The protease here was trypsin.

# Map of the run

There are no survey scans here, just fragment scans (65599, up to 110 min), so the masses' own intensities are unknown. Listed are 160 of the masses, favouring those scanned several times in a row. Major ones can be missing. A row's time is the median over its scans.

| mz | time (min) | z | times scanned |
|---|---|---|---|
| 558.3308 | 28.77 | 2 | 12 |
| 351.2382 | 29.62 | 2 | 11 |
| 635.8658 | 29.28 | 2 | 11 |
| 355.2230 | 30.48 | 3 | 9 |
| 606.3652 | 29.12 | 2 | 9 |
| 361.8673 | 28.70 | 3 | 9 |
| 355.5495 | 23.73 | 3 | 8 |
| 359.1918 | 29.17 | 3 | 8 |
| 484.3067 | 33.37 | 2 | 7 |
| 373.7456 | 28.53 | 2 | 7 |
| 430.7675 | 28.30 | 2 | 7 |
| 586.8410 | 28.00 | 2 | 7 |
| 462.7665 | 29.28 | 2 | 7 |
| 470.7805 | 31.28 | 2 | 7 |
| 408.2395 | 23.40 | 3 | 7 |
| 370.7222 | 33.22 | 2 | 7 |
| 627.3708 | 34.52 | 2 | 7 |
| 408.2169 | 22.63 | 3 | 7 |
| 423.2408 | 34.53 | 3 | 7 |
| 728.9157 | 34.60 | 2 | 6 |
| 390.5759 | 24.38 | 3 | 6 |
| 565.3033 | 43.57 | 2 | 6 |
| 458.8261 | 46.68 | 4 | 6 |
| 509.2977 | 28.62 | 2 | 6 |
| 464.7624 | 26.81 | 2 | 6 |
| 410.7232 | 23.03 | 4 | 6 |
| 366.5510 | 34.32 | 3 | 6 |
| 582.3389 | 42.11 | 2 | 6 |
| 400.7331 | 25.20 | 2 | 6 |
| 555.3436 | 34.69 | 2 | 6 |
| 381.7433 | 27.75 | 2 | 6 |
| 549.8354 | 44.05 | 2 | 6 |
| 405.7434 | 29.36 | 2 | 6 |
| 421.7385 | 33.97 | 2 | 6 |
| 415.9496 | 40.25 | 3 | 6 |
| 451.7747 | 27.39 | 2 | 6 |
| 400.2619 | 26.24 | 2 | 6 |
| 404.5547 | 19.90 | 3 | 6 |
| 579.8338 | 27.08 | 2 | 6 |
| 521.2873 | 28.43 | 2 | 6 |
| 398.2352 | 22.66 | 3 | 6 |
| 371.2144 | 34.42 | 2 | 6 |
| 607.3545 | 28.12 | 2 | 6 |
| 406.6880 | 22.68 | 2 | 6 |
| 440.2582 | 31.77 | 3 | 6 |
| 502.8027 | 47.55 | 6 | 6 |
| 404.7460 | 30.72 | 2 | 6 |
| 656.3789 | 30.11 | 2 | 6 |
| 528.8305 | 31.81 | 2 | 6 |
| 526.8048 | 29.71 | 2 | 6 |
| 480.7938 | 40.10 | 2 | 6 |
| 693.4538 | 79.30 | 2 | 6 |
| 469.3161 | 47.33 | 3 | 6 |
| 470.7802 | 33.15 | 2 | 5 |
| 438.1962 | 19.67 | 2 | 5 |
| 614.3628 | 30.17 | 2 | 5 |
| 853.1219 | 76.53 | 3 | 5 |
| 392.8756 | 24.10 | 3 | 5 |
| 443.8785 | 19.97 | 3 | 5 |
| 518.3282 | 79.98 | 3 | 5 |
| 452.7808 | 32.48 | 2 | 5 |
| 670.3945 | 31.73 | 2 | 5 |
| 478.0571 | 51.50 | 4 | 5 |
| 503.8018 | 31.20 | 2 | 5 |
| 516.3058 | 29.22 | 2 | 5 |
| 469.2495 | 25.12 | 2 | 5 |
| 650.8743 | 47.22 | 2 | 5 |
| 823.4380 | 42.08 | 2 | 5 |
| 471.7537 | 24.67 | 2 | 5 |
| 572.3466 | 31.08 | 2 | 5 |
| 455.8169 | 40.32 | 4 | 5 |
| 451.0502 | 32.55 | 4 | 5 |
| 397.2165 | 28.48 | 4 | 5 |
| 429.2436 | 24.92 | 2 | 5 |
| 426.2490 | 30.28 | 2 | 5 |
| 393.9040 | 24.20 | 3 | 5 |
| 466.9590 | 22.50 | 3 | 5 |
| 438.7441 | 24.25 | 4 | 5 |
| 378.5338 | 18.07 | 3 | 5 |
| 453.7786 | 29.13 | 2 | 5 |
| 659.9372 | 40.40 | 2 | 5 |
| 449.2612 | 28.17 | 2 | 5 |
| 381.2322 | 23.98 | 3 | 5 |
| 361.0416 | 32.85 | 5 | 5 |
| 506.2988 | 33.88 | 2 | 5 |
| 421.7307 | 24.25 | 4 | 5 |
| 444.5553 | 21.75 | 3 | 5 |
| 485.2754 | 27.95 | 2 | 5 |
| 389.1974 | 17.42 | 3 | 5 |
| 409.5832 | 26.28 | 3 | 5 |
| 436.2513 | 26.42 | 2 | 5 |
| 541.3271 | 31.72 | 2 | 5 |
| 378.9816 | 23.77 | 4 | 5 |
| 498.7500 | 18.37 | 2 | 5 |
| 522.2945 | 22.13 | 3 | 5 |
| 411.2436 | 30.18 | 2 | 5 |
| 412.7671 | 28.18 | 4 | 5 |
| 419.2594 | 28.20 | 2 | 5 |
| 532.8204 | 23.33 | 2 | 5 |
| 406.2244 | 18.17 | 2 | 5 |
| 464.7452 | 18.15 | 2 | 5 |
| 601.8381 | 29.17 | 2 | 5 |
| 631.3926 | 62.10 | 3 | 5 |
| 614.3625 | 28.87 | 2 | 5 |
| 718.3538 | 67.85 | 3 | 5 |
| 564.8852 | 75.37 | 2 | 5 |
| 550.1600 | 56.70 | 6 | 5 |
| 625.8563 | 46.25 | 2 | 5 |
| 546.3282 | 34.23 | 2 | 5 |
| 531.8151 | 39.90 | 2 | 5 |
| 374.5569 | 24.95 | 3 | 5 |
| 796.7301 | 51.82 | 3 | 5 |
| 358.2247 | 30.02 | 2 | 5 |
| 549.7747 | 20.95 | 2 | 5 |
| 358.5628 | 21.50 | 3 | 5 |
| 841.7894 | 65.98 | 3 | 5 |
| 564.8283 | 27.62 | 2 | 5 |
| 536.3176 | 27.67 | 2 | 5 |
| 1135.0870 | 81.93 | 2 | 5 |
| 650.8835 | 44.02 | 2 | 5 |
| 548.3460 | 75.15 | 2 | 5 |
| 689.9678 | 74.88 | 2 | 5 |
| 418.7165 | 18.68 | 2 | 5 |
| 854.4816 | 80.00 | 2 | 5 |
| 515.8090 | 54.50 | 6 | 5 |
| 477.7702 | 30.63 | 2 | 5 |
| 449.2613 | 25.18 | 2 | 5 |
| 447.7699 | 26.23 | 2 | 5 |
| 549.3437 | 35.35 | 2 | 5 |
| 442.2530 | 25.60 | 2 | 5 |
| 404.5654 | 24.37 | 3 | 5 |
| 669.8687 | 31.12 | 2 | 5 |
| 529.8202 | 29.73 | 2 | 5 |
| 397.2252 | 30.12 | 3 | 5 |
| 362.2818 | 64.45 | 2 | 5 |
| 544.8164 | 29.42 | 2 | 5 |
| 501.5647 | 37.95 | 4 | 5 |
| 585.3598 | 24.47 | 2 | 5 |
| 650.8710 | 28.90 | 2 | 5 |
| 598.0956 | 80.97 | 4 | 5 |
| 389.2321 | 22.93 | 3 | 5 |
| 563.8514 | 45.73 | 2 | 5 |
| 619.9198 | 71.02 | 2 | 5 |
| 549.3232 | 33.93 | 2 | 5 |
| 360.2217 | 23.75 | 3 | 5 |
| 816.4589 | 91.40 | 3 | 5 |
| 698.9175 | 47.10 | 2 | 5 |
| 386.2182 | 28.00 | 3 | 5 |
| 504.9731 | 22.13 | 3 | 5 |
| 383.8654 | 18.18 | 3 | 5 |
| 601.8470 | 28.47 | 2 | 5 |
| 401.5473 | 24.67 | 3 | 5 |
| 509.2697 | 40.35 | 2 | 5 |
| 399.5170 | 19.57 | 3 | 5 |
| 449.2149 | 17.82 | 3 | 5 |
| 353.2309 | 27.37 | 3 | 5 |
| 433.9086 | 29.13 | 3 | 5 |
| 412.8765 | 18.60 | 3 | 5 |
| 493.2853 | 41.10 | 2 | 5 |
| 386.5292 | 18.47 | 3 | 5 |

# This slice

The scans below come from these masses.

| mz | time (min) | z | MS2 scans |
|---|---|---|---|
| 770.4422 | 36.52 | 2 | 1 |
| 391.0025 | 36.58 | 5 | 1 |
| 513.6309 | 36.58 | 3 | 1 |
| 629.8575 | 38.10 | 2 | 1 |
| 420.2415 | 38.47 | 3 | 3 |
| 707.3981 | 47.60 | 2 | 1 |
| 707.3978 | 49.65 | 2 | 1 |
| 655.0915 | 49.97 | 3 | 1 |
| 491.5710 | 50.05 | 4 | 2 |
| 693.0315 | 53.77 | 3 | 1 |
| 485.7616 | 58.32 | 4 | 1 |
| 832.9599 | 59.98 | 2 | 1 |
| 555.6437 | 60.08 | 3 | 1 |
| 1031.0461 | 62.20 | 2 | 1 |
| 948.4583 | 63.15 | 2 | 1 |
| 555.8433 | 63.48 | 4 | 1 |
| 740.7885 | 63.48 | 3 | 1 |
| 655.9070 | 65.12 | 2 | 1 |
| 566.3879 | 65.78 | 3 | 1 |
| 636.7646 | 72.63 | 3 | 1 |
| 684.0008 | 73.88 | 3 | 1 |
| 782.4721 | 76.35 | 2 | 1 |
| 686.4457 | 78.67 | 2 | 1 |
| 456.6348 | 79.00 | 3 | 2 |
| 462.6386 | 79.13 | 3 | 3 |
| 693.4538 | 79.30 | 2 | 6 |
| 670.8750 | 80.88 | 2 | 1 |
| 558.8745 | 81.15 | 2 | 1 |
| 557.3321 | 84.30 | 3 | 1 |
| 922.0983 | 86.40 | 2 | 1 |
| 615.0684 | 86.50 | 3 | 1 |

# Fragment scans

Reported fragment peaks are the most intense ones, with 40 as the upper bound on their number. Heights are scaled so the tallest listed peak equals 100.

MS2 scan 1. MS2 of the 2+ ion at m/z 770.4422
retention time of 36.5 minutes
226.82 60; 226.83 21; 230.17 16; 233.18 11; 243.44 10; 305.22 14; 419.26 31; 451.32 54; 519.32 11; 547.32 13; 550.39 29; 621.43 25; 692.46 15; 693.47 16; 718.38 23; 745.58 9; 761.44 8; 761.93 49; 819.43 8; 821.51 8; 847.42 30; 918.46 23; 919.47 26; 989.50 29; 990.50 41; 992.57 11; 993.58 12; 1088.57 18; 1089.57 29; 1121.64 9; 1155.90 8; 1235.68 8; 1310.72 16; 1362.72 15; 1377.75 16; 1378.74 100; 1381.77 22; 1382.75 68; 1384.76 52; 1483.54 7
Matches:
#1 [TMTpro]-NQGNEAAVK[TMTpro] picked at isotope +1 (prob. 0.99)
Fragment assignments: intact tag at 305.22; b1 at 419.26; y1 at 451.32; a2 at 519.32; b2 at 547.32; y2 at 550.39; y3 at 621.43; y4 at 692.46; y4 isotope at 693.47; b4 at 718.38; prec-NH3^2+ at 761.44; a5 at 819.43; y5 at 821.51; b5 at 847.42; b6 at 918.46; b6 isotope at 919.47; b7 at 989.50; b7 isotope at 990.50; y7 at 992.57; y7 isotope at 993.58; b8 at 1088.57; b8 isotope at 1089.57

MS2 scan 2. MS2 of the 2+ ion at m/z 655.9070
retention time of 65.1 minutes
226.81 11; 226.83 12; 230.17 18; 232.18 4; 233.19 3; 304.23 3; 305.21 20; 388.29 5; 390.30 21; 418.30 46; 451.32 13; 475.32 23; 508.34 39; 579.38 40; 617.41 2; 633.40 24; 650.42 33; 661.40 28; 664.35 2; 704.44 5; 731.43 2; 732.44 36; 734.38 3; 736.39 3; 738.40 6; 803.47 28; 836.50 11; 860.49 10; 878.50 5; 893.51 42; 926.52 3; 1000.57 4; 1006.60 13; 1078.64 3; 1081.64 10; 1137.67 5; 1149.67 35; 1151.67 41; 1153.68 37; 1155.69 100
Matches:
#1 [TMTpro]-LGWAAGK[TMTpro] (prob. 0.99)
Fragment assignments: intact tag at 305.21; a1 at 390.30; b1 at 418.30; y1 at 451.32; b2 at 475.32; y2 at 508.34; y3 at 579.38; a3 at 633.40; y4 at 650.42; b3 at 661.40; a4 at 704.44; b4 at 732.44; b5 at 803.47; y5 at 836.50; b6 at 860.49; y6 at 893.51

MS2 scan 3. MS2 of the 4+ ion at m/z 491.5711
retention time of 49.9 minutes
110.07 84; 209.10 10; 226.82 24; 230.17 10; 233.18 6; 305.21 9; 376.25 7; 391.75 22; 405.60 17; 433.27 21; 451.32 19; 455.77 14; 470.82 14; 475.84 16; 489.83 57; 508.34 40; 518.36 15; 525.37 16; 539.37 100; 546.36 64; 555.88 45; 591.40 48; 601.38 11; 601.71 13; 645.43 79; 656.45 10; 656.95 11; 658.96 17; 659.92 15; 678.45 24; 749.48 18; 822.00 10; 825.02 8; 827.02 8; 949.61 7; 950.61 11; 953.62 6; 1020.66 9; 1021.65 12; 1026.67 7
Matches:
#1 [TMTpro]-AGIVHAGIGK[TMTpro]K[TMTpro] (prob. 0.98)
Fragment assignments: H immonium at 110.07; internal-HA at 209.10; intact tag at 305.21; b1 at 376.25; b5^2+ at 391.75; b2 at 433.27; y1 at 451.32; b7^2+ at 455.77; y3^2+ at 470.82; a3 at 518.36; b3 at 546.36; y5^2+ at 555.88; y6^2+ at 591.40; b4 at 645.43; y7^2+ at 659.92

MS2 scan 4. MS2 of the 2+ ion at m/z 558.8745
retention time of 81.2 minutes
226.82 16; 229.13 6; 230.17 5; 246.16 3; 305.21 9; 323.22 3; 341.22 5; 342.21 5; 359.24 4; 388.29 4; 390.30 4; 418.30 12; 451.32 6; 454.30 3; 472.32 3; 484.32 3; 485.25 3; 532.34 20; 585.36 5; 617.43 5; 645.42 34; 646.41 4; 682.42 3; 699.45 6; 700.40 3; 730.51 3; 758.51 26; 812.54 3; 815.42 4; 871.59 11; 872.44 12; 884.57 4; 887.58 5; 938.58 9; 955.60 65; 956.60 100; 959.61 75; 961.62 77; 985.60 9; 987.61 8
Matches:
#1 [TMTpro]-LNLLLAR (prob. 0.98)
Fragment assignments: y2-NH3 at 229.13; y2 at 246.16; intact tag at 305.21; internal-NLL at 341.22; y3-NH3 at 342.21; y3 at 359.24; a1 at 390.30; b1 at 418.30; internal-NLLL at 454.30; y4 at 472.32; b2 at 532.34; a3 at 617.43; b3 at 645.42; y6-NH3 at 682.42; y6 at 699.45; a4 at 730.51; b4 at 758.51; b5 at 871.59

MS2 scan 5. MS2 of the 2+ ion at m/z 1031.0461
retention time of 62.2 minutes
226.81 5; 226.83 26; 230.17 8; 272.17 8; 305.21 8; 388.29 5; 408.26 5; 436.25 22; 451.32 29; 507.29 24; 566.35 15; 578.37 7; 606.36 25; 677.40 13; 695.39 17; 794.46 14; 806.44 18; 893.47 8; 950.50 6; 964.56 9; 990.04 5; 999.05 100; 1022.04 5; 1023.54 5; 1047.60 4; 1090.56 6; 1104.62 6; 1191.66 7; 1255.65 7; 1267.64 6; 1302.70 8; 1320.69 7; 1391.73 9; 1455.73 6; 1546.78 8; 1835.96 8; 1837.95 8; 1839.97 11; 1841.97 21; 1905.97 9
Matches:
#1 [TMTpro]-MAVAESGM[Oxidation]GIVEDK[TMTpro] (prob. 0.99)
Fragment assignments: intact tag at 305.21; a1 at 408.26; b1 at 436.25; y1 at 451.32; b2 at 507.29; y2 at 566.35; a3 at 578.37; b3 at 606.36; b4 at 677.40; y3 at 695.39; y4 at 794.46; b5 at 806.44; b6 at 893.47; b7 at 950.50; y6 at 964.56; prec-CH4SO^2+ at 999.05; prec-H2O^2+ at 1022.04; y7-CH4SO at 1047.60; b9-CH4SO at 1090.56; y8-CH4SO at 1104.62; y9-CH4SO at 1191.66; y9 at 1255.65; b10 at 1267.64; b11-CH4SO at 1302.70; y10-CH4SO at 1320.69; y11-CH4SO at 1391.73; y11 at 1455.73; b13-CH4SO at 1546.78

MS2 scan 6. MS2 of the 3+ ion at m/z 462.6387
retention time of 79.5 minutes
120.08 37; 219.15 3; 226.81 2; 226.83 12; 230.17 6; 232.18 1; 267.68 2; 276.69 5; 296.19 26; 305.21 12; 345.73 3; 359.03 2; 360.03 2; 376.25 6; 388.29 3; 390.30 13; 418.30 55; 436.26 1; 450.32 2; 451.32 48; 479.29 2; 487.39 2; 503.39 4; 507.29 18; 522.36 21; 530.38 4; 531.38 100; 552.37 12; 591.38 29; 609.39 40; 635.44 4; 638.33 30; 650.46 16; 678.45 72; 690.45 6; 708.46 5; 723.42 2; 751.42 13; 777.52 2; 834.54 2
Matches:
#1 [TMTpro]-LIFVGTK[TMTpro] (prob. 0.50)
#2 [TMTpro]-ILFVGTK[TMTpro] (prob. 0.50)
I/L variants: identical fragment masses.
Fragment assignments for the leading candidate: F immonium at 120.08; y2-H2O^2+ at 267.68; y2^2+ at 276.69; y3-H2O^2+ at 296.19; intact tag at 305.21; y4-H2O^2+ at 345.73; a1 at 390.30; b1 at 418.30; y1 at 451.32; a2 at 503.39; b2 at 531.38; y2 at 552.37; y3-H2O at 591.38; y3 at 609.39; a3 at 650.46; b3 at 678.45; y4-H2O at 690.45; y4 at 708.46; b4 at 777.52; b5 at 834.54

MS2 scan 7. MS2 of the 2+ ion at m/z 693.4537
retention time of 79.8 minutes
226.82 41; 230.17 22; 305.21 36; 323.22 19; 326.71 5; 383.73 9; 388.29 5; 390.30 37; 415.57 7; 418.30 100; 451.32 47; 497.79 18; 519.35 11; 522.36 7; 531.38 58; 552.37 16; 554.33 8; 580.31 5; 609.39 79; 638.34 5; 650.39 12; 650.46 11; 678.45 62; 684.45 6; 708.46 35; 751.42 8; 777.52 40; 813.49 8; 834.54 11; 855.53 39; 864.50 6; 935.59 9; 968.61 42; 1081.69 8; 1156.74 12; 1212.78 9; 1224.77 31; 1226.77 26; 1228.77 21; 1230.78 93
Matches:
#1 [TMTpro]-LIFVGTK[TMTpro] (prob. 0.50)
#2 [TMTpro]-ILFVGTK[TMTpro] (prob. 0.50)
I/L variants: identical fragment masses.
Fragment assignments for the leading candidate: intact tag at 305.21; a1 at 390.30; b1 at 418.30; y1 at 451.32; b2 at 531.38; y2 at 552.37; y3 at 609.39; a3 at 650.46; b3 at 678.45; prec-H2O^2+ at 684.45; y4 at 708.46; b4 at 777.52; b5 at 834.54; y5 at 855.53; b6 at 935.59; y6 at 968.61

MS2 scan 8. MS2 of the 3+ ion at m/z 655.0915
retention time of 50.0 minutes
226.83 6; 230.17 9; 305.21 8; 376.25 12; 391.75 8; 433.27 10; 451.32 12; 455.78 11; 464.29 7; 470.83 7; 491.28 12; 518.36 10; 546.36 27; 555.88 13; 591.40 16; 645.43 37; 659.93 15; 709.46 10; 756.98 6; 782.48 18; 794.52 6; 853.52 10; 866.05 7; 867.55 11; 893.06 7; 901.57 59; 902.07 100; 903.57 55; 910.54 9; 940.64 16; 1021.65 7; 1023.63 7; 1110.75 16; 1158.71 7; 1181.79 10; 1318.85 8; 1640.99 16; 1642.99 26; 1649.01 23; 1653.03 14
The same neutral mass as scan 3, in a different charge state and at about the same time. Shared peaks include scan 3's b4, b5^2+, b7^2+, y1, y3^2+, y5^2+, y6^2+ and y7^2+.
Matches:
#1 [TMTpro]-AGIVHAGIGK[TMTpro]K[TMTpro] (prob. 0.99)
Fragment assignments: intact tag at 305.21; b1 at 376.25; b5^2+ at 391.75; b2 at 433.27; y1 at 451.32; b7^2+ at 455.78; y3^2+ at 470.83; a3 at 518.36; b3 at 546.36; y5^2+ at 555.88; y6^2+ at 591.40; b4 at 645.43; y7^2+ at 659.93; y8^2+ at 709.46; b10^2+ at 756.98; b5 at 782.48; y10^2+ at 794.52; b6 at 853.52; b7 at 910.54; y3 at 940.64; b8 at 1023.63; y5 at 1110.75; y6 at 1181.79; y7 at 1318.85

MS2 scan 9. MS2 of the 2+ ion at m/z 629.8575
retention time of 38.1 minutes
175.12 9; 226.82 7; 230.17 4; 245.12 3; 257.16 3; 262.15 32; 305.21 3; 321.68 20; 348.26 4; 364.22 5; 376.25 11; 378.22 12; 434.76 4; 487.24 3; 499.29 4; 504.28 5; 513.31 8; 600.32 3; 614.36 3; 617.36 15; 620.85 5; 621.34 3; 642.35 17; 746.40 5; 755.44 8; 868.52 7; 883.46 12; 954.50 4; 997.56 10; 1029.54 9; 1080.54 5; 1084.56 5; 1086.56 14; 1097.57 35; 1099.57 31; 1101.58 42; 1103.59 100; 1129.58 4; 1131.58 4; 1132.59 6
Matches:
#1 [TMTpro]-AHEILESR (prob. 0.99)
Fragment assignments: y1 at 175.12; y2-NH3 at 245.12; y2 at 262.15; intact tag at 305.21; a1 at 348.26; b1 at 376.25; b4^2+ at 378.22; b5^2+ at 434.76; b6^2+ at 499.29; y4 at 504.28; b2 at 513.31; a3 at 614.36; y5 at 617.36; prec-H2O^2+ at 620.85; prec-NH3^2+ at 621.34; b3 at 642.35; y6 at 746.40; b4 at 755.44; b5 at 868.52; y7 at 883.46; b6 at 997.56

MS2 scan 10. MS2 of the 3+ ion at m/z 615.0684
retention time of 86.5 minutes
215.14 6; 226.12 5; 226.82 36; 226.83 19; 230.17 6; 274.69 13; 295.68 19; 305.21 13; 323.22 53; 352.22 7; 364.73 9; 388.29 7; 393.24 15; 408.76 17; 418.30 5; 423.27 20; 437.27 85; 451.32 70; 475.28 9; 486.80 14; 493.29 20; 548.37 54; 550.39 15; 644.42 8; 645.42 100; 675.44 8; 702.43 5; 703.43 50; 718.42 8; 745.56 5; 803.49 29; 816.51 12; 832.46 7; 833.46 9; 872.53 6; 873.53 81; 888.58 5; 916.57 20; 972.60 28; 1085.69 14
Matches:
#1 [TMTpro]-STPIIGVLIPPK[TMTpro] (prob. 0.99)
Fragment assignments: y2^2+ at 274.69; intact tag at 305.21; y3^2+ at 323.22; y1 at 451.32; b2-H2O at 475.28; b2 at 493.29; y2 at 548.37; y3 at 645.42; a4 at 675.44; b4 at 703.43; b5 at 816.51; b6 at 873.53; b7 at 972.60; b8 at 1085.69

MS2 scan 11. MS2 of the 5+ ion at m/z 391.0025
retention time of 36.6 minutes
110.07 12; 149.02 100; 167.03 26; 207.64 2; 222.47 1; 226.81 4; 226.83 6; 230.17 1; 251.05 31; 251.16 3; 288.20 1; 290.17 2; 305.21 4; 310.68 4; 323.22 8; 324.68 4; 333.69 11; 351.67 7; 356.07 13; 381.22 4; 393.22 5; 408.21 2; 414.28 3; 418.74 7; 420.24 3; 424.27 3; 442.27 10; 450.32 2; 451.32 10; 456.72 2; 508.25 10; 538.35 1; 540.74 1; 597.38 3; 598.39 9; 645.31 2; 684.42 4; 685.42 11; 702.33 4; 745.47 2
Matches:
#1 [TMTpro]-HHSLGEGNIGHDAFR (prob. 0.99)
Fragment assignments: H immonium at 110.07; b2^2+ at 290.17; intact tag at 305.21; b3-H2O^2+ at 324.68; b3^2+ at 333.69; y6^2+ at 351.67; b4-H2O^2+ at 381.22; y3 at 393.22; y7^2+ at 408.21; a1 at 414.28; b5^2+ at 418.74; b1 at 442.27; y8-NH3^2+ at 456.72; y4 at 508.25; y5 at 645.31; y6 at 702.33

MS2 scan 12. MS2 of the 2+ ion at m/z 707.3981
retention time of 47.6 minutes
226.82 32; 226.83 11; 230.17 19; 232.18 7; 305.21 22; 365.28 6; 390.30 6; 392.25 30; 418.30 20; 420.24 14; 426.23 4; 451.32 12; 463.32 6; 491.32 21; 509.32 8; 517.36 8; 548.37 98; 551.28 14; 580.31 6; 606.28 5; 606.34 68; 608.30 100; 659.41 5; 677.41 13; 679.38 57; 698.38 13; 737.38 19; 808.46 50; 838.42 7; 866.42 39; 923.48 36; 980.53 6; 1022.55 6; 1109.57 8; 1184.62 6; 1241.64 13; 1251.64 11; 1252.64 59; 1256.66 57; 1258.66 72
Matches:
#1 [TMTpro]-SVN[Deamidated]MEPK[TMTpro] (prob. 0.99)
Fragment assignments: intact tag at 305.21; b1 at 392.25; y1 at 451.32; a2 at 463.32; b2 at 491.32; y2 at 548.37; b3 at 606.34; y3-H2O at 659.41; y3 at 677.41; b4 at 737.38; y4 at 808.46; b5 at 866.42; y5 at 923.48; y6 at 1022.55

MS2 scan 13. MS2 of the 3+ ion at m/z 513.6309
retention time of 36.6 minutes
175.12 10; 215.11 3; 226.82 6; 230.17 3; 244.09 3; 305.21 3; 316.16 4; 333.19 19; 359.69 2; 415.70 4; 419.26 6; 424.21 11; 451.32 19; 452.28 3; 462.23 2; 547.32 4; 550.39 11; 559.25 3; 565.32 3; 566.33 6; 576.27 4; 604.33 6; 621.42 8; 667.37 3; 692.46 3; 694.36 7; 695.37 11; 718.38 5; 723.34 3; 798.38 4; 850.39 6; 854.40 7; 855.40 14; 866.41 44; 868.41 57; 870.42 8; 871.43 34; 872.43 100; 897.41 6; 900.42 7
Matches:
#1 [TMTpro]-NQGNEAAVK[TMTpro] (prob. 0.90)
Fragment assignments: intact tag at 305.21; b1 at 419.26; y1 at 451.32; b2 at 547.32; y2 at 550.39; b3 at 604.33; y3 at 621.42; y4 at 692.46; b4 at 718.38

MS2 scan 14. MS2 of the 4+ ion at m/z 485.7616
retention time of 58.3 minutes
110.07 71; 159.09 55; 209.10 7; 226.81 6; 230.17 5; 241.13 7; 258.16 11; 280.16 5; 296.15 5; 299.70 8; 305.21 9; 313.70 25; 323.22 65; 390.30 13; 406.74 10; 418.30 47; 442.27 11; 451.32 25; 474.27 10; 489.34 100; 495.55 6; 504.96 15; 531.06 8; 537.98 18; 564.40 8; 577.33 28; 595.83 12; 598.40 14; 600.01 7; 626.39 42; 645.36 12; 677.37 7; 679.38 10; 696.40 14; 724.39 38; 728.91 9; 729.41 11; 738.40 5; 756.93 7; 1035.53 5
Matches: none found

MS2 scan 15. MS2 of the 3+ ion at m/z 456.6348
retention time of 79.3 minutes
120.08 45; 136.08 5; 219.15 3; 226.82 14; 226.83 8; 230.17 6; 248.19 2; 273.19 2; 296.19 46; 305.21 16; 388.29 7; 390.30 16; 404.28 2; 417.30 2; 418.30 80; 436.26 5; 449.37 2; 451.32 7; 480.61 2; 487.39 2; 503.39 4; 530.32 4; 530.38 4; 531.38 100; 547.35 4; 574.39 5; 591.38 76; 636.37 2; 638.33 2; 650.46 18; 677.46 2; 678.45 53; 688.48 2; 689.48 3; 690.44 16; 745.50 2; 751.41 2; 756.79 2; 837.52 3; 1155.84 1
Matches:
#1 [TMTpro]-LIFVGT[Dehydrated]K[TMTpro] (prob. 0.45)
#2 [TMTpro]-ILFVGT[Dehydrated]K[TMTpro] (prob. 0.45)
I/L variants: identical fragment masses.
Fragment assignments for the leading candidate: F immonium at 120.08; y3^2+ at 296.19; intact tag at 305.21; a1 at 390.30; b1 at 418.30; y1 at 451.32; a2 at 503.39; b2 at 531.38; y3 at 591.38; a3 at 650.46; b3 at 678.45; y4 at 690.44; y5 at 837.52

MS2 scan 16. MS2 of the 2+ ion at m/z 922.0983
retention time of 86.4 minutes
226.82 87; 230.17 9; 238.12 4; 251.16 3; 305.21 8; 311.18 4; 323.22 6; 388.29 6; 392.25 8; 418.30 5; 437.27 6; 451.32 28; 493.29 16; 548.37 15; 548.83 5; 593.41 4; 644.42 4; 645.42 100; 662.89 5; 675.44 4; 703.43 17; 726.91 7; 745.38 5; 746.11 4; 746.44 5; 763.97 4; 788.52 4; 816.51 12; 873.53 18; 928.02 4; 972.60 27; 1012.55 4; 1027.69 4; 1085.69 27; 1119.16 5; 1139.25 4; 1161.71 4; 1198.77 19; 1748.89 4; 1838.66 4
Same neutral mass as scan 10, in a different charge state and at about the same time. The peaks in common include that scan's b4, b5, b6, b7, b8, y1, y2 and y3.
Matches:
#1 [TMTpro]-STPIIGVLIPPK[TMTpro] (prob. 0.99)
Fragment assignments: intact tag at 305.21; b1 at 392.25; y1 at 451.32; b2 at 493.29; y2 at 548.37; internal-PIIGVL at 593.41; y3 at 645.42; a4 at 675.44; b4 at 703.43; a5 at 788.52; b5 at 816.51; b6 at 873.53; b7 at 972.60; y7 at 1027.69; b8 at 1085.69; b9 at 1198.77

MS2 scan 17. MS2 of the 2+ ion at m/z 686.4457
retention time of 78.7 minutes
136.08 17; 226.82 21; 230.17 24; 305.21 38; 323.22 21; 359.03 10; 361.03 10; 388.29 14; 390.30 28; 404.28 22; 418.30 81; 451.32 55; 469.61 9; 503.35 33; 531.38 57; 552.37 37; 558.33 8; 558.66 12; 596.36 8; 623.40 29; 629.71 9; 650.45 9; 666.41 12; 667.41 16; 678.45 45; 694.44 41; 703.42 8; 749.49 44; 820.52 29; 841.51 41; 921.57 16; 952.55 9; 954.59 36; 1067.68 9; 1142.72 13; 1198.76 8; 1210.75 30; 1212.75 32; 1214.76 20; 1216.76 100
Matches:
#1 [TMTpro]-LLFAATK[TMTpro] (prob. 0.99)
Fragment assignments: intact tag at 305.21; a1 at 390.30; b1 at 418.30; y1 at 451.32; b2 at 531.38; y2 at 552.37; y3 at 623.40; a3 at 650.45; b3 at 678.45; y4 at 694.44; b4 at 749.49; b5 at 820.52; y5 at 841.51; b6 at 921.57; y6 at 954.59

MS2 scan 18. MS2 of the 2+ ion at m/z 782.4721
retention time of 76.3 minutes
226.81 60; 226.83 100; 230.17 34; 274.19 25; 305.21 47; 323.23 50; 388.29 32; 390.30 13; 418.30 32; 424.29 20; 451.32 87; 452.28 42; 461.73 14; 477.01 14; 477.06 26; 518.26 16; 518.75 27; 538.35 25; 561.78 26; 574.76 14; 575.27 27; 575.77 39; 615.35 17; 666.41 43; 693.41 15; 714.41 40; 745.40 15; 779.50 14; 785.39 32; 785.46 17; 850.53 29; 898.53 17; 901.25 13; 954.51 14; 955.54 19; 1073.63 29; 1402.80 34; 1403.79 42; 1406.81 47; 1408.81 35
Matches:
#1 [TMTpro]-FYVALGASK[TMTpro] (prob. 0.99)
Fragment assignments: intact tag at 305.21; a1 at 424.29; y1 at 451.32; b1 at 452.28; y2 at 538.35; b2 at 615.35; y4 at 666.41; b3 at 714.41; y5 at 779.50; y6 at 850.53; b5 at 898.53; b6 at 955.54

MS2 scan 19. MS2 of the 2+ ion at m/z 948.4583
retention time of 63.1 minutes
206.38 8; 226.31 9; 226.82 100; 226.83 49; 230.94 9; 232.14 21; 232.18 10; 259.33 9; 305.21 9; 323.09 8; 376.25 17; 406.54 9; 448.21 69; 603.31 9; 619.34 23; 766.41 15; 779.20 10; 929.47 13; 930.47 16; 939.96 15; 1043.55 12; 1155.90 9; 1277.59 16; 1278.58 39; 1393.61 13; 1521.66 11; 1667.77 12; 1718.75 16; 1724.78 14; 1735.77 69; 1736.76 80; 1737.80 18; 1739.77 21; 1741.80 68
Matches:
#1 [TMTpro]-AQDFYLYQDSEGR (prob. 0.99)
Fragment assignments: y2 at 232.14; intact tag at 305.21; b1 at 376.25; y4 at 448.21; b3 at 619.34; b4 at 766.41; b5 at 929.47; y10 at 1277.59

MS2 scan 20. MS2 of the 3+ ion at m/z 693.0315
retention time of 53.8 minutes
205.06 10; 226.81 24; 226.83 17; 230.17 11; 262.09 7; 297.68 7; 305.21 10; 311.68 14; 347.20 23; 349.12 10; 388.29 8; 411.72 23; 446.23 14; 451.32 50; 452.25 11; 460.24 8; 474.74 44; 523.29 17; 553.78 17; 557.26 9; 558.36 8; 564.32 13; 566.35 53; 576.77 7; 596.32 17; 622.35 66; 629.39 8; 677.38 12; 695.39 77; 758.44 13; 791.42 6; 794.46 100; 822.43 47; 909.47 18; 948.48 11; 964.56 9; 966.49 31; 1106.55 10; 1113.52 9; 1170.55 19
Relative to scan 5, this peptide measures about 16.00 Da heavier. Shared peaks include that scan's y1, y2, y3, y4 and y6. Moved by the same mass: scan 5's b1 to 452.25, b2 to 523.29, b3 to 622.35, b5 to 822.43, b6 to 909.47.
Matches:
#1 [TMTpro]-M[Oxidation]AVAESGM[Oxidation]GIVEDK[TMTpro] (prob. 0.99)
Fragment assignments: internal-GM[Oxidation] at 205.06; internal-GM[Oxidation]G at 262.09; intact tag at 305.21; internal-SGM[Oxidation]G at 349.12; y1 at 451.32; b1 at 452.25; b2 at 523.29; b3-CH4SO at 558.36; y2 at 566.35; b3 at 622.35; b4-CH4SO at 629.39; y3-H2O at 677.38; y3 at 695.39; b5-CH4SO at 758.44; y4 at 794.46; b5 at 822.43; b6 at 909.47; b7-H2O at 948.48; y6 at 964.56; b7 at 966.49; b9-CH4SO at 1106.55; b8 at 1113.52; b9 at 1170.55

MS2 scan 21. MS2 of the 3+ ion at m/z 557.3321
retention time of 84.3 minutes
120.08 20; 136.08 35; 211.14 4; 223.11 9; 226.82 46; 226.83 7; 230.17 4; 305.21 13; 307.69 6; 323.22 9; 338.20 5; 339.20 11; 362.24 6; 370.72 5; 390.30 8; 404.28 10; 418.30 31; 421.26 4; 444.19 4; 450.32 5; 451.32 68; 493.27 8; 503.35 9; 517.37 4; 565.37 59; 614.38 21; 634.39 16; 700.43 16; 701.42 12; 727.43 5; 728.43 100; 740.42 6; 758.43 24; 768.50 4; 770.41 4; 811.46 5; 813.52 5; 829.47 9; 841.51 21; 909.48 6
Matches:
#1 [TMTpro]-IFYLAGSYK[TMTpro] (prob. 0.50)
#2 [TMTpro]-LFYLAGSYK[TMTpro] (prob. 0.50)
I/L variants: identical fragment masses.
Fragment assignments for the leading candidate: F immonium at 120.08; Y immonium at 136.08; intact tag at 305.21; y2^2+ at 307.69; y4-H2O^2+ at 370.72; a1 at 390.30; b1 at 418.30; y1 at 451.32; b2 at 565.37; y2 at 614.38; a3 at 700.43; y3 at 701.42; b3 at 728.43; y4-H2O at 740.42; y4 at 758.43; y5-H2O at 811.46; a4 at 813.52; y5 at 829.47; b4 at 841.51

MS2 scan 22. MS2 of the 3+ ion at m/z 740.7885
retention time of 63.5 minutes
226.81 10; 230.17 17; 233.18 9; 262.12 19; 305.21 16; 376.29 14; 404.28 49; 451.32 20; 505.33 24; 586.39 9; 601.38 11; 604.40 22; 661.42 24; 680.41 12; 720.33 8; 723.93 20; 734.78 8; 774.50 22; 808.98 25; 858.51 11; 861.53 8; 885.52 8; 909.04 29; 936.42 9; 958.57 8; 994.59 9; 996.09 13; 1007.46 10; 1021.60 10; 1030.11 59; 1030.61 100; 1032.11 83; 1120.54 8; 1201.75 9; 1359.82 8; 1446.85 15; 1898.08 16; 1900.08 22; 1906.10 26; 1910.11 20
Matches:
#1 [TMTpro]-VTVGISGTGGGFK[TMTpro]K[TMTpro] (prob. 0.99)
Fragment assignments: internal-GGF at 262.12; intact tag at 305.21; a1 at 376.29; b1 at 404.28; y1 at 451.32; b2 at 505.33; b3-H2O at 586.39; y6^2+ at 601.38; b3 at 604.40; b4 at 661.42; y8^2+ at 680.41; y9^2+ at 723.93; prec-H2O^3+ at 734.78; b5 at 774.50; y11^2+ at 808.98; y12^2+ at 858.51; b6 at 861.53; b13^2+ at 885.52; y13^2+ at 909.04; y6 at 1201.75; y8 at 1359.82; y9 at 1446.85

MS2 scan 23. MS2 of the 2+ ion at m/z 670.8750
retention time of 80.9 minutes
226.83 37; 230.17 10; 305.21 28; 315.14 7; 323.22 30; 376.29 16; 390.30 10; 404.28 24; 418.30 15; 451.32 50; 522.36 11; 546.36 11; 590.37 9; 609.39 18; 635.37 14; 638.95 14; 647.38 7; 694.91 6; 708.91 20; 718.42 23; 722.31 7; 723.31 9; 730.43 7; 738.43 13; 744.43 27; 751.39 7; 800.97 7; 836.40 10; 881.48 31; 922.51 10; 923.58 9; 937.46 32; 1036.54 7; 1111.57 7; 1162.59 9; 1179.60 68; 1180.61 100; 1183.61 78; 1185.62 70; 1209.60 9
Matches:
#1 [TMTpro]-VWGAYWVR (prob. 0.70)
Fragment assignments: intact tag at 305.21; a1 at 376.29; b1 at 404.28; b2 at 590.37; b3 at 647.38; b4 at 718.42; y6 at 751.39; b5 at 881.48; y7 at 937.46

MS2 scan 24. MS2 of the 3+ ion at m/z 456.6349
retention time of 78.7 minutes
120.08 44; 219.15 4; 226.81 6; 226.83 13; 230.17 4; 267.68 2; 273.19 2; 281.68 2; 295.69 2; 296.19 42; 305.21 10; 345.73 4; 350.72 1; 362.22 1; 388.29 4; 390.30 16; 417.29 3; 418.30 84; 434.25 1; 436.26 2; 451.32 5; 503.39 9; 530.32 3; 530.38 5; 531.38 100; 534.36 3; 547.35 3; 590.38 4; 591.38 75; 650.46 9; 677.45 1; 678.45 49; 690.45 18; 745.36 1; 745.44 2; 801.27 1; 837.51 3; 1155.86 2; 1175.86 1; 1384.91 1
Matches:
#1 [TMTpro]-LIFVGT[Dehydrated]K[TMTpro] (prob. 0.45)
#2 [TMTpro]-ILFVGT[Dehydrated]K[TMTpro] (prob. 0.45)
I/L variants: identical fragment masses.
Fragment assignments for the leading candidate: F immonium at 120.08; y2^2+ at 267.68; y3^2+ at 296.19; intact tag at 305.21; y4^2+ at 345.73; a1 at 390.30; b1 at 418.30; y1 at 451.32; a2 at 503.39; b2 at 531.38; y2 at 534.36; y3 at 591.38; a3 at 650.46; b3 at 678.45; y4 at 690.45; y5 at 837.51

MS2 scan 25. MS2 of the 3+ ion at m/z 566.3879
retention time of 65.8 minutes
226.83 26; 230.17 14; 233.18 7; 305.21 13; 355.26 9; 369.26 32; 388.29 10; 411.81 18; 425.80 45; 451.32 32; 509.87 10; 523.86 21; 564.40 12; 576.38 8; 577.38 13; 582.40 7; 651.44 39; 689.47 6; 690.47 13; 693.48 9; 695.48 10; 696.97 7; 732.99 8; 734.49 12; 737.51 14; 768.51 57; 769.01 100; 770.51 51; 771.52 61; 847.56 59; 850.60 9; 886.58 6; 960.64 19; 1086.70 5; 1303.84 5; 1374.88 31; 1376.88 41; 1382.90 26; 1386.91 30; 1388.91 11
Matches:
#1 [TMTpro]-K[TMTpro]LPVSLK[TMTpro] (prob. 0.95)
Fragment assignments: intact tag at 305.21; b1^2+ at 369.26; b2^2+ at 425.80; y1 at 451.32; b4^2+ at 523.86; y2 at 564.40; y3 at 651.44; b1 at 737.51; y5 at 847.56; b2 at 850.60; y6 at 960.64

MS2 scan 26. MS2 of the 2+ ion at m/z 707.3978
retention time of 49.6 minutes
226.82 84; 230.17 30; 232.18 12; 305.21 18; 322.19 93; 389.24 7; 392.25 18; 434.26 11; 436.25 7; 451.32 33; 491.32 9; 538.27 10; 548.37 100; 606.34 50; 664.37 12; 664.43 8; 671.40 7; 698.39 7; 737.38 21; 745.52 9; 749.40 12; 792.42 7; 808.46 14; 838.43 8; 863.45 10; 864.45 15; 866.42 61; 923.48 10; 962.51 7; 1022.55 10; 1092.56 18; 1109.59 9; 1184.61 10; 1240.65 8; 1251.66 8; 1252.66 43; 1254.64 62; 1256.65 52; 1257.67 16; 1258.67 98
Same precursor as scan 12, but 2 min later. The peaks in common include that scan's b3, b4, b5, y1, y2, y4, y5 and y6.
Matches:
#1 [TMTpro]-SVN[Deamidated]MEPK[TMTpro] (prob. 0.99)
Fragment assignments: intact tag at 305.21; b1 at 392.25; y1 at 451.32; b2 at 491.32; y2 at 548.37; b3 at 606.34; prec-H2O^2+ at 698.39; b4 at 737.38; y4 at 808.46; a5 at 838.43; b5 at 866.42; y5 at 923.48; y6 at 1022.55

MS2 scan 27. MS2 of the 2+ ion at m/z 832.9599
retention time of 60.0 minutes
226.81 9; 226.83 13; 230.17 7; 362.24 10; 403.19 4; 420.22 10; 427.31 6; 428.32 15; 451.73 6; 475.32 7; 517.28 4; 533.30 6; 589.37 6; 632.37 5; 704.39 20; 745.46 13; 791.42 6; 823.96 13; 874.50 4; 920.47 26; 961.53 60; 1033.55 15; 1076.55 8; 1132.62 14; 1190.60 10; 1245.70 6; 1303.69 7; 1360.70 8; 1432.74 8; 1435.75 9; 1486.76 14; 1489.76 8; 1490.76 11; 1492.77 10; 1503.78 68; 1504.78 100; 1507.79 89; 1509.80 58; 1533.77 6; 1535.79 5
Matches:
#1 [TMTpro]-GLNDSEIVISGTR (prob. 0.99)
Fragment assignments: b1 at 362.24; y4-NH3 at 403.19; y4 at 420.22; b2 at 475.32; y5 at 533.30; b3 at 589.37; y6 at 632.37; b4 at 704.39; y7 at 745.46; b5 at 791.42; prec-H2O^2+ at 823.96; y8 at 874.50; b6 at 920.47; y9 at 961.53; b7 at 1033.55; y10 at 1076.55; b8 at 1132.62; y11 at 1190.60; b9 at 1245.70; y12 at 1303.69

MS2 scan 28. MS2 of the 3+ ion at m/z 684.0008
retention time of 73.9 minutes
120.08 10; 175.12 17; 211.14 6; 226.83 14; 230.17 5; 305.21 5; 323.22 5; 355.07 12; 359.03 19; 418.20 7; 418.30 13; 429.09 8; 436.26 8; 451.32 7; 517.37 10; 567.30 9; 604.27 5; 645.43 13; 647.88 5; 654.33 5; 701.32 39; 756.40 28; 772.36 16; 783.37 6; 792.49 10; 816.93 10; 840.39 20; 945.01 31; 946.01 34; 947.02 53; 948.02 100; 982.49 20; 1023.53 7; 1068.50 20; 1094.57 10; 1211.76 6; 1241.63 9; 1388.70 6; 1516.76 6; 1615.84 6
Matches:
#1 [TMTpro]-MMSEGLDPLAPADENR (prob. 0.99)
Fragment assignments: y1 at 175.12; intact tag at 305.21; y3 at 418.20; b1 at 436.26; b2 at 567.30; y5 at 604.27; b3 at 654.33; y6 at 701.32; y7 at 772.36; b4 at 783.37; b5 at 840.39; y9 at 982.49; b7 at 1068.50

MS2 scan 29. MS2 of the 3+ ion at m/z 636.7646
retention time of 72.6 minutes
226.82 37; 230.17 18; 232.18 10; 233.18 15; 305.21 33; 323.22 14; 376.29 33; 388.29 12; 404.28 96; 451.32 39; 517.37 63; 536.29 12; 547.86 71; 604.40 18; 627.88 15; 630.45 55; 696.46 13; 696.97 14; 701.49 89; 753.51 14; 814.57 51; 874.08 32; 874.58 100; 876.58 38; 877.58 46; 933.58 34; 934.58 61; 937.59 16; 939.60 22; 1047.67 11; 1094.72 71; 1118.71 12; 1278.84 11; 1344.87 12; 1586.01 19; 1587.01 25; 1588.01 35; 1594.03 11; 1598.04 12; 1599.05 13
Matches:
#1 [TMTpro]-VILALPNK[TMTpro]K[TMTpro] (prob. 0.99)
Fragment assignments: intact tag at 305.21; a1 at 376.29; b1 at 404.28; y1 at 451.32; b2 at 517.37; y4^2+ at 547.86; y5^2+ at 604.40; b3 at 630.45; y7^2+ at 696.46; y7^2+ isotope at 696.97; b4 at 701.49; b5 at 814.57; y4 at 1094.72; y6 at 1278.84

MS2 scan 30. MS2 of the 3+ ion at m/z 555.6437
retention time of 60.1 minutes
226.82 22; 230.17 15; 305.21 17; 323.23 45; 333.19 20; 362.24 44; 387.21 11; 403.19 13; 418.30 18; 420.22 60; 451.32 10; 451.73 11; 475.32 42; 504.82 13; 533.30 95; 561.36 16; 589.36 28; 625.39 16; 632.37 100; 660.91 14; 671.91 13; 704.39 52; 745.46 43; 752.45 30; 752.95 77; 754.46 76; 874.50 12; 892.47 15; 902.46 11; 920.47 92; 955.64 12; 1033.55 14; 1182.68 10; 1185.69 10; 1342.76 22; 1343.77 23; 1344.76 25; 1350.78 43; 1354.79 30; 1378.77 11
The same neutral mass as scan 27, at another charge and at about the same time. The peaks in common include that scan's b4, b6, b7, y4, y5, y6, y7 and y8.
Matches:
#1 [TMTpro]-GLNDSEIVISGTR (prob. 0.99)
Fragment assignments: intact tag at 305.21; y3 at 333.19; b1 at 362.24; y4-NH3 at 403.19; y4 at 420.22; b2 at 475.32; y5 at 533.30; a3 at 561.36; b3 at 589.36; y6 at 632.37; b4 at 704.39; y7 at 745.46; y8 at 874.50; a6 at 892.47; b6-H2O at 902.46; b6 at 920.47; b7 at 1033.55

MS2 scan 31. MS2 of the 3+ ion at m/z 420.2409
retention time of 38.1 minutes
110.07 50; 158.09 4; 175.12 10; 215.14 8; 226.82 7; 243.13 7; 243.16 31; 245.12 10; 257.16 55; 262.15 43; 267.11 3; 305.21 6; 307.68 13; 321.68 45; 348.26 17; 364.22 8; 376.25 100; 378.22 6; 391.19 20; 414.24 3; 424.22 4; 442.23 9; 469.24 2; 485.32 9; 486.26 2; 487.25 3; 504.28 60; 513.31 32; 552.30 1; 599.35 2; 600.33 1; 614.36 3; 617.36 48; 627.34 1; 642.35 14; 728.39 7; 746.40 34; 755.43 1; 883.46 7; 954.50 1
The same neutral mass as scan 9, in a different charge state and at about the same time. Shared peaks include scan 9's b4, b4^2+, y1, y2, y4, y5, y6 and y7.
Matches:
#1 [TMTpro]-AHEILESR (prob. 0.99)
Fragment assignments: H immonium at 110.07; y1-NH3 at 158.09; y1 at 175.12; internal-EI-CO at 215.14; internal-EI at 243.13; y2-NH3 at 245.12; b2^2+ at 257.16; y2 at 262.15; internal-HE at 267.11; intact tag at 305.21; b3^2+ at 321.68; a1 at 348.26; b1 at 376.25; b4^2+ at 378.22; y3 at 391.19; prec-H2O^3+ at 414.24; y7^2+ at 442.23; a2 at 485.32; y4-H2O at 486.26; y4-NH3 at 487.25; y4 at 504.28; b2 at 513.31; y5-H2O at 599.35; y5-NH3 at 600.33; a3 at 614.36; y5 at 617.36; b3 at 642.35; y6-H2O at 728.39; y6 at 746.40; b4 at 755.43; y7 at 883.46

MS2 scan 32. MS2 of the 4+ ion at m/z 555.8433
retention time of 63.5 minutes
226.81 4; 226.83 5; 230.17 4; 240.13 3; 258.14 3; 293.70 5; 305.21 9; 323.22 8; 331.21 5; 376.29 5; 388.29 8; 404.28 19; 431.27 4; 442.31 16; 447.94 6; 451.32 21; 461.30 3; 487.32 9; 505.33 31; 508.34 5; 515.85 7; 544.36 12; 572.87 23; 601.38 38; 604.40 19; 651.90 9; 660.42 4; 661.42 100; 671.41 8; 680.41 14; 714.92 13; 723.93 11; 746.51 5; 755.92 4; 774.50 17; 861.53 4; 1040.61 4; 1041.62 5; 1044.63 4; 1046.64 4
Same neutral mass as scan 22, at another charge and at about the same time. Recurring here: that scan's b3, b4, b5, b6, y1, y6^2+, y8^2+ and y9^2+.
Matches:
#1 [TMTpro]-VTVGISGTGGGFK[TMTpro]K[TMTpro] (prob. 0.99)
Fragment assignments: internal-TVG-H2O at 240.13; internal-TVG at 258.14; intact tag at 305.21; a1 at 376.29; b1 at 404.28; y2^2+ at 442.31; y1 at 451.32; b2-H2O at 487.32; b2 at 505.33; y3^2+ at 515.85; y4^2+ at 544.36; y5^2+ at 572.87; y6^2+ at 601.38; b3 at 604.40; y7^2+ at 651.90; b4 at 661.42; y8-H2O^2+ at 671.41; y8^2+ at 680.41; y9-H2O^2+ at 714.92; y9^2+ at 723.93; a5 at 746.51; b5 at 774.50; b6 at 861.53

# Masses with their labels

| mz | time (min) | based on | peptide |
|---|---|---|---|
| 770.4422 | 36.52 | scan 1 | [TMTpro]-NQGNEAAVK[TMTpro] picked at isotope +1 |
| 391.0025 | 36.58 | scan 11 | [TMTpro]-HHSLGEGNIGHDAFR |
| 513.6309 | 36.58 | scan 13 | [TMTpro]-NQGNEAAVK[TMTpro] |
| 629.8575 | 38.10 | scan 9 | [TMTpro]-AHEILESR |
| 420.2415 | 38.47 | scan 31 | [TMTpro]-AHEILESR |
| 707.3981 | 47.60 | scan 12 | [TMTpro]-SVN[Deamidated]MEPK[TMTpro] |
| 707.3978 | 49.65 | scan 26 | [TMTpro]-SVN[Deamidated]MEPK[TMTpro] |
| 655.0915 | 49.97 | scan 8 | [TMTpro]-AGIVHAGIGK[TMTpro]K[TMTpro] |
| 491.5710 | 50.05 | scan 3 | [TMTpro]-AGIVHAGIGK[TMTpro]K[TMTpro] |
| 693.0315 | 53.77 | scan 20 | [TMTpro]-M[Oxidation]AVAESGM[Oxidation]GIVEDK[TMTpro] |
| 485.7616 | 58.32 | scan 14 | unknown |
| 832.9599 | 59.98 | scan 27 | [TMTpro]-GLNDSEIVISGTR |
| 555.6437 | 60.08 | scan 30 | [TMTpro]-GLNDSEIVISGTR |
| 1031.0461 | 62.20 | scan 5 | [TMTpro]-MAVAESGM[Oxidation]GIVEDK[TMTpro] |
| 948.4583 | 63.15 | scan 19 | [TMTpro]-AQDFYLYQDSEGR |
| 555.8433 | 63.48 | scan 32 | [TMTpro]-VTVGISGTGGGFK[TMTpro]K[TMTpro] |
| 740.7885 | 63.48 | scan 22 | [TMTpro]-VTVGISGTGGGFK[TMTpro]K[TMTpro] |
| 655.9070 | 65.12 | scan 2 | [TMTpro]-LGWAAGK[TMTpro] |
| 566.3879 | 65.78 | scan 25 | [TMTpro]-K[TMTpro]LPVSLK[TMTpro] |
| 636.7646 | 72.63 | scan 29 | [TMTpro]-VILALPNK[TMTpro]K[TMTpro] |
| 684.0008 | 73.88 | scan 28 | [TMTpro]-MMSEGLDPLAPADENR |
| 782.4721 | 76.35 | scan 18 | [TMTpro]-FYVALGASK[TMTpro] |
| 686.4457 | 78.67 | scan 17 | [TMTpro]-LLFAATK[TMTpro] |
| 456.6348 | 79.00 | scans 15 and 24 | [TMTpro]-LIFVGT[Dehydrated]K[TMTpro] (I or L uncertain) |
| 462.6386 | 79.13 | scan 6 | [TMTpro]-LIFVGTK[TMTpro] (I or L uncertain) |
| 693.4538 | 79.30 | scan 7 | [TMTpro]-LIFVGTK[TMTpro] (I or L uncertain) |
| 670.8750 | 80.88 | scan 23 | [TMTpro]-VWGAYWVR (uncertain) |
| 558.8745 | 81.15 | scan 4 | [TMTpro]-LNLLLAR |
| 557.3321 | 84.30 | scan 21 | [TMTpro]-IFYLAGSYK[TMTpro] (I or L uncertain) |
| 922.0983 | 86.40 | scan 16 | [TMTpro]-STPIIGVLIPPK[TMTpro] |
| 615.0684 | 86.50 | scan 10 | [TMTpro]-STPIIGVLIPPK[TMTpro] |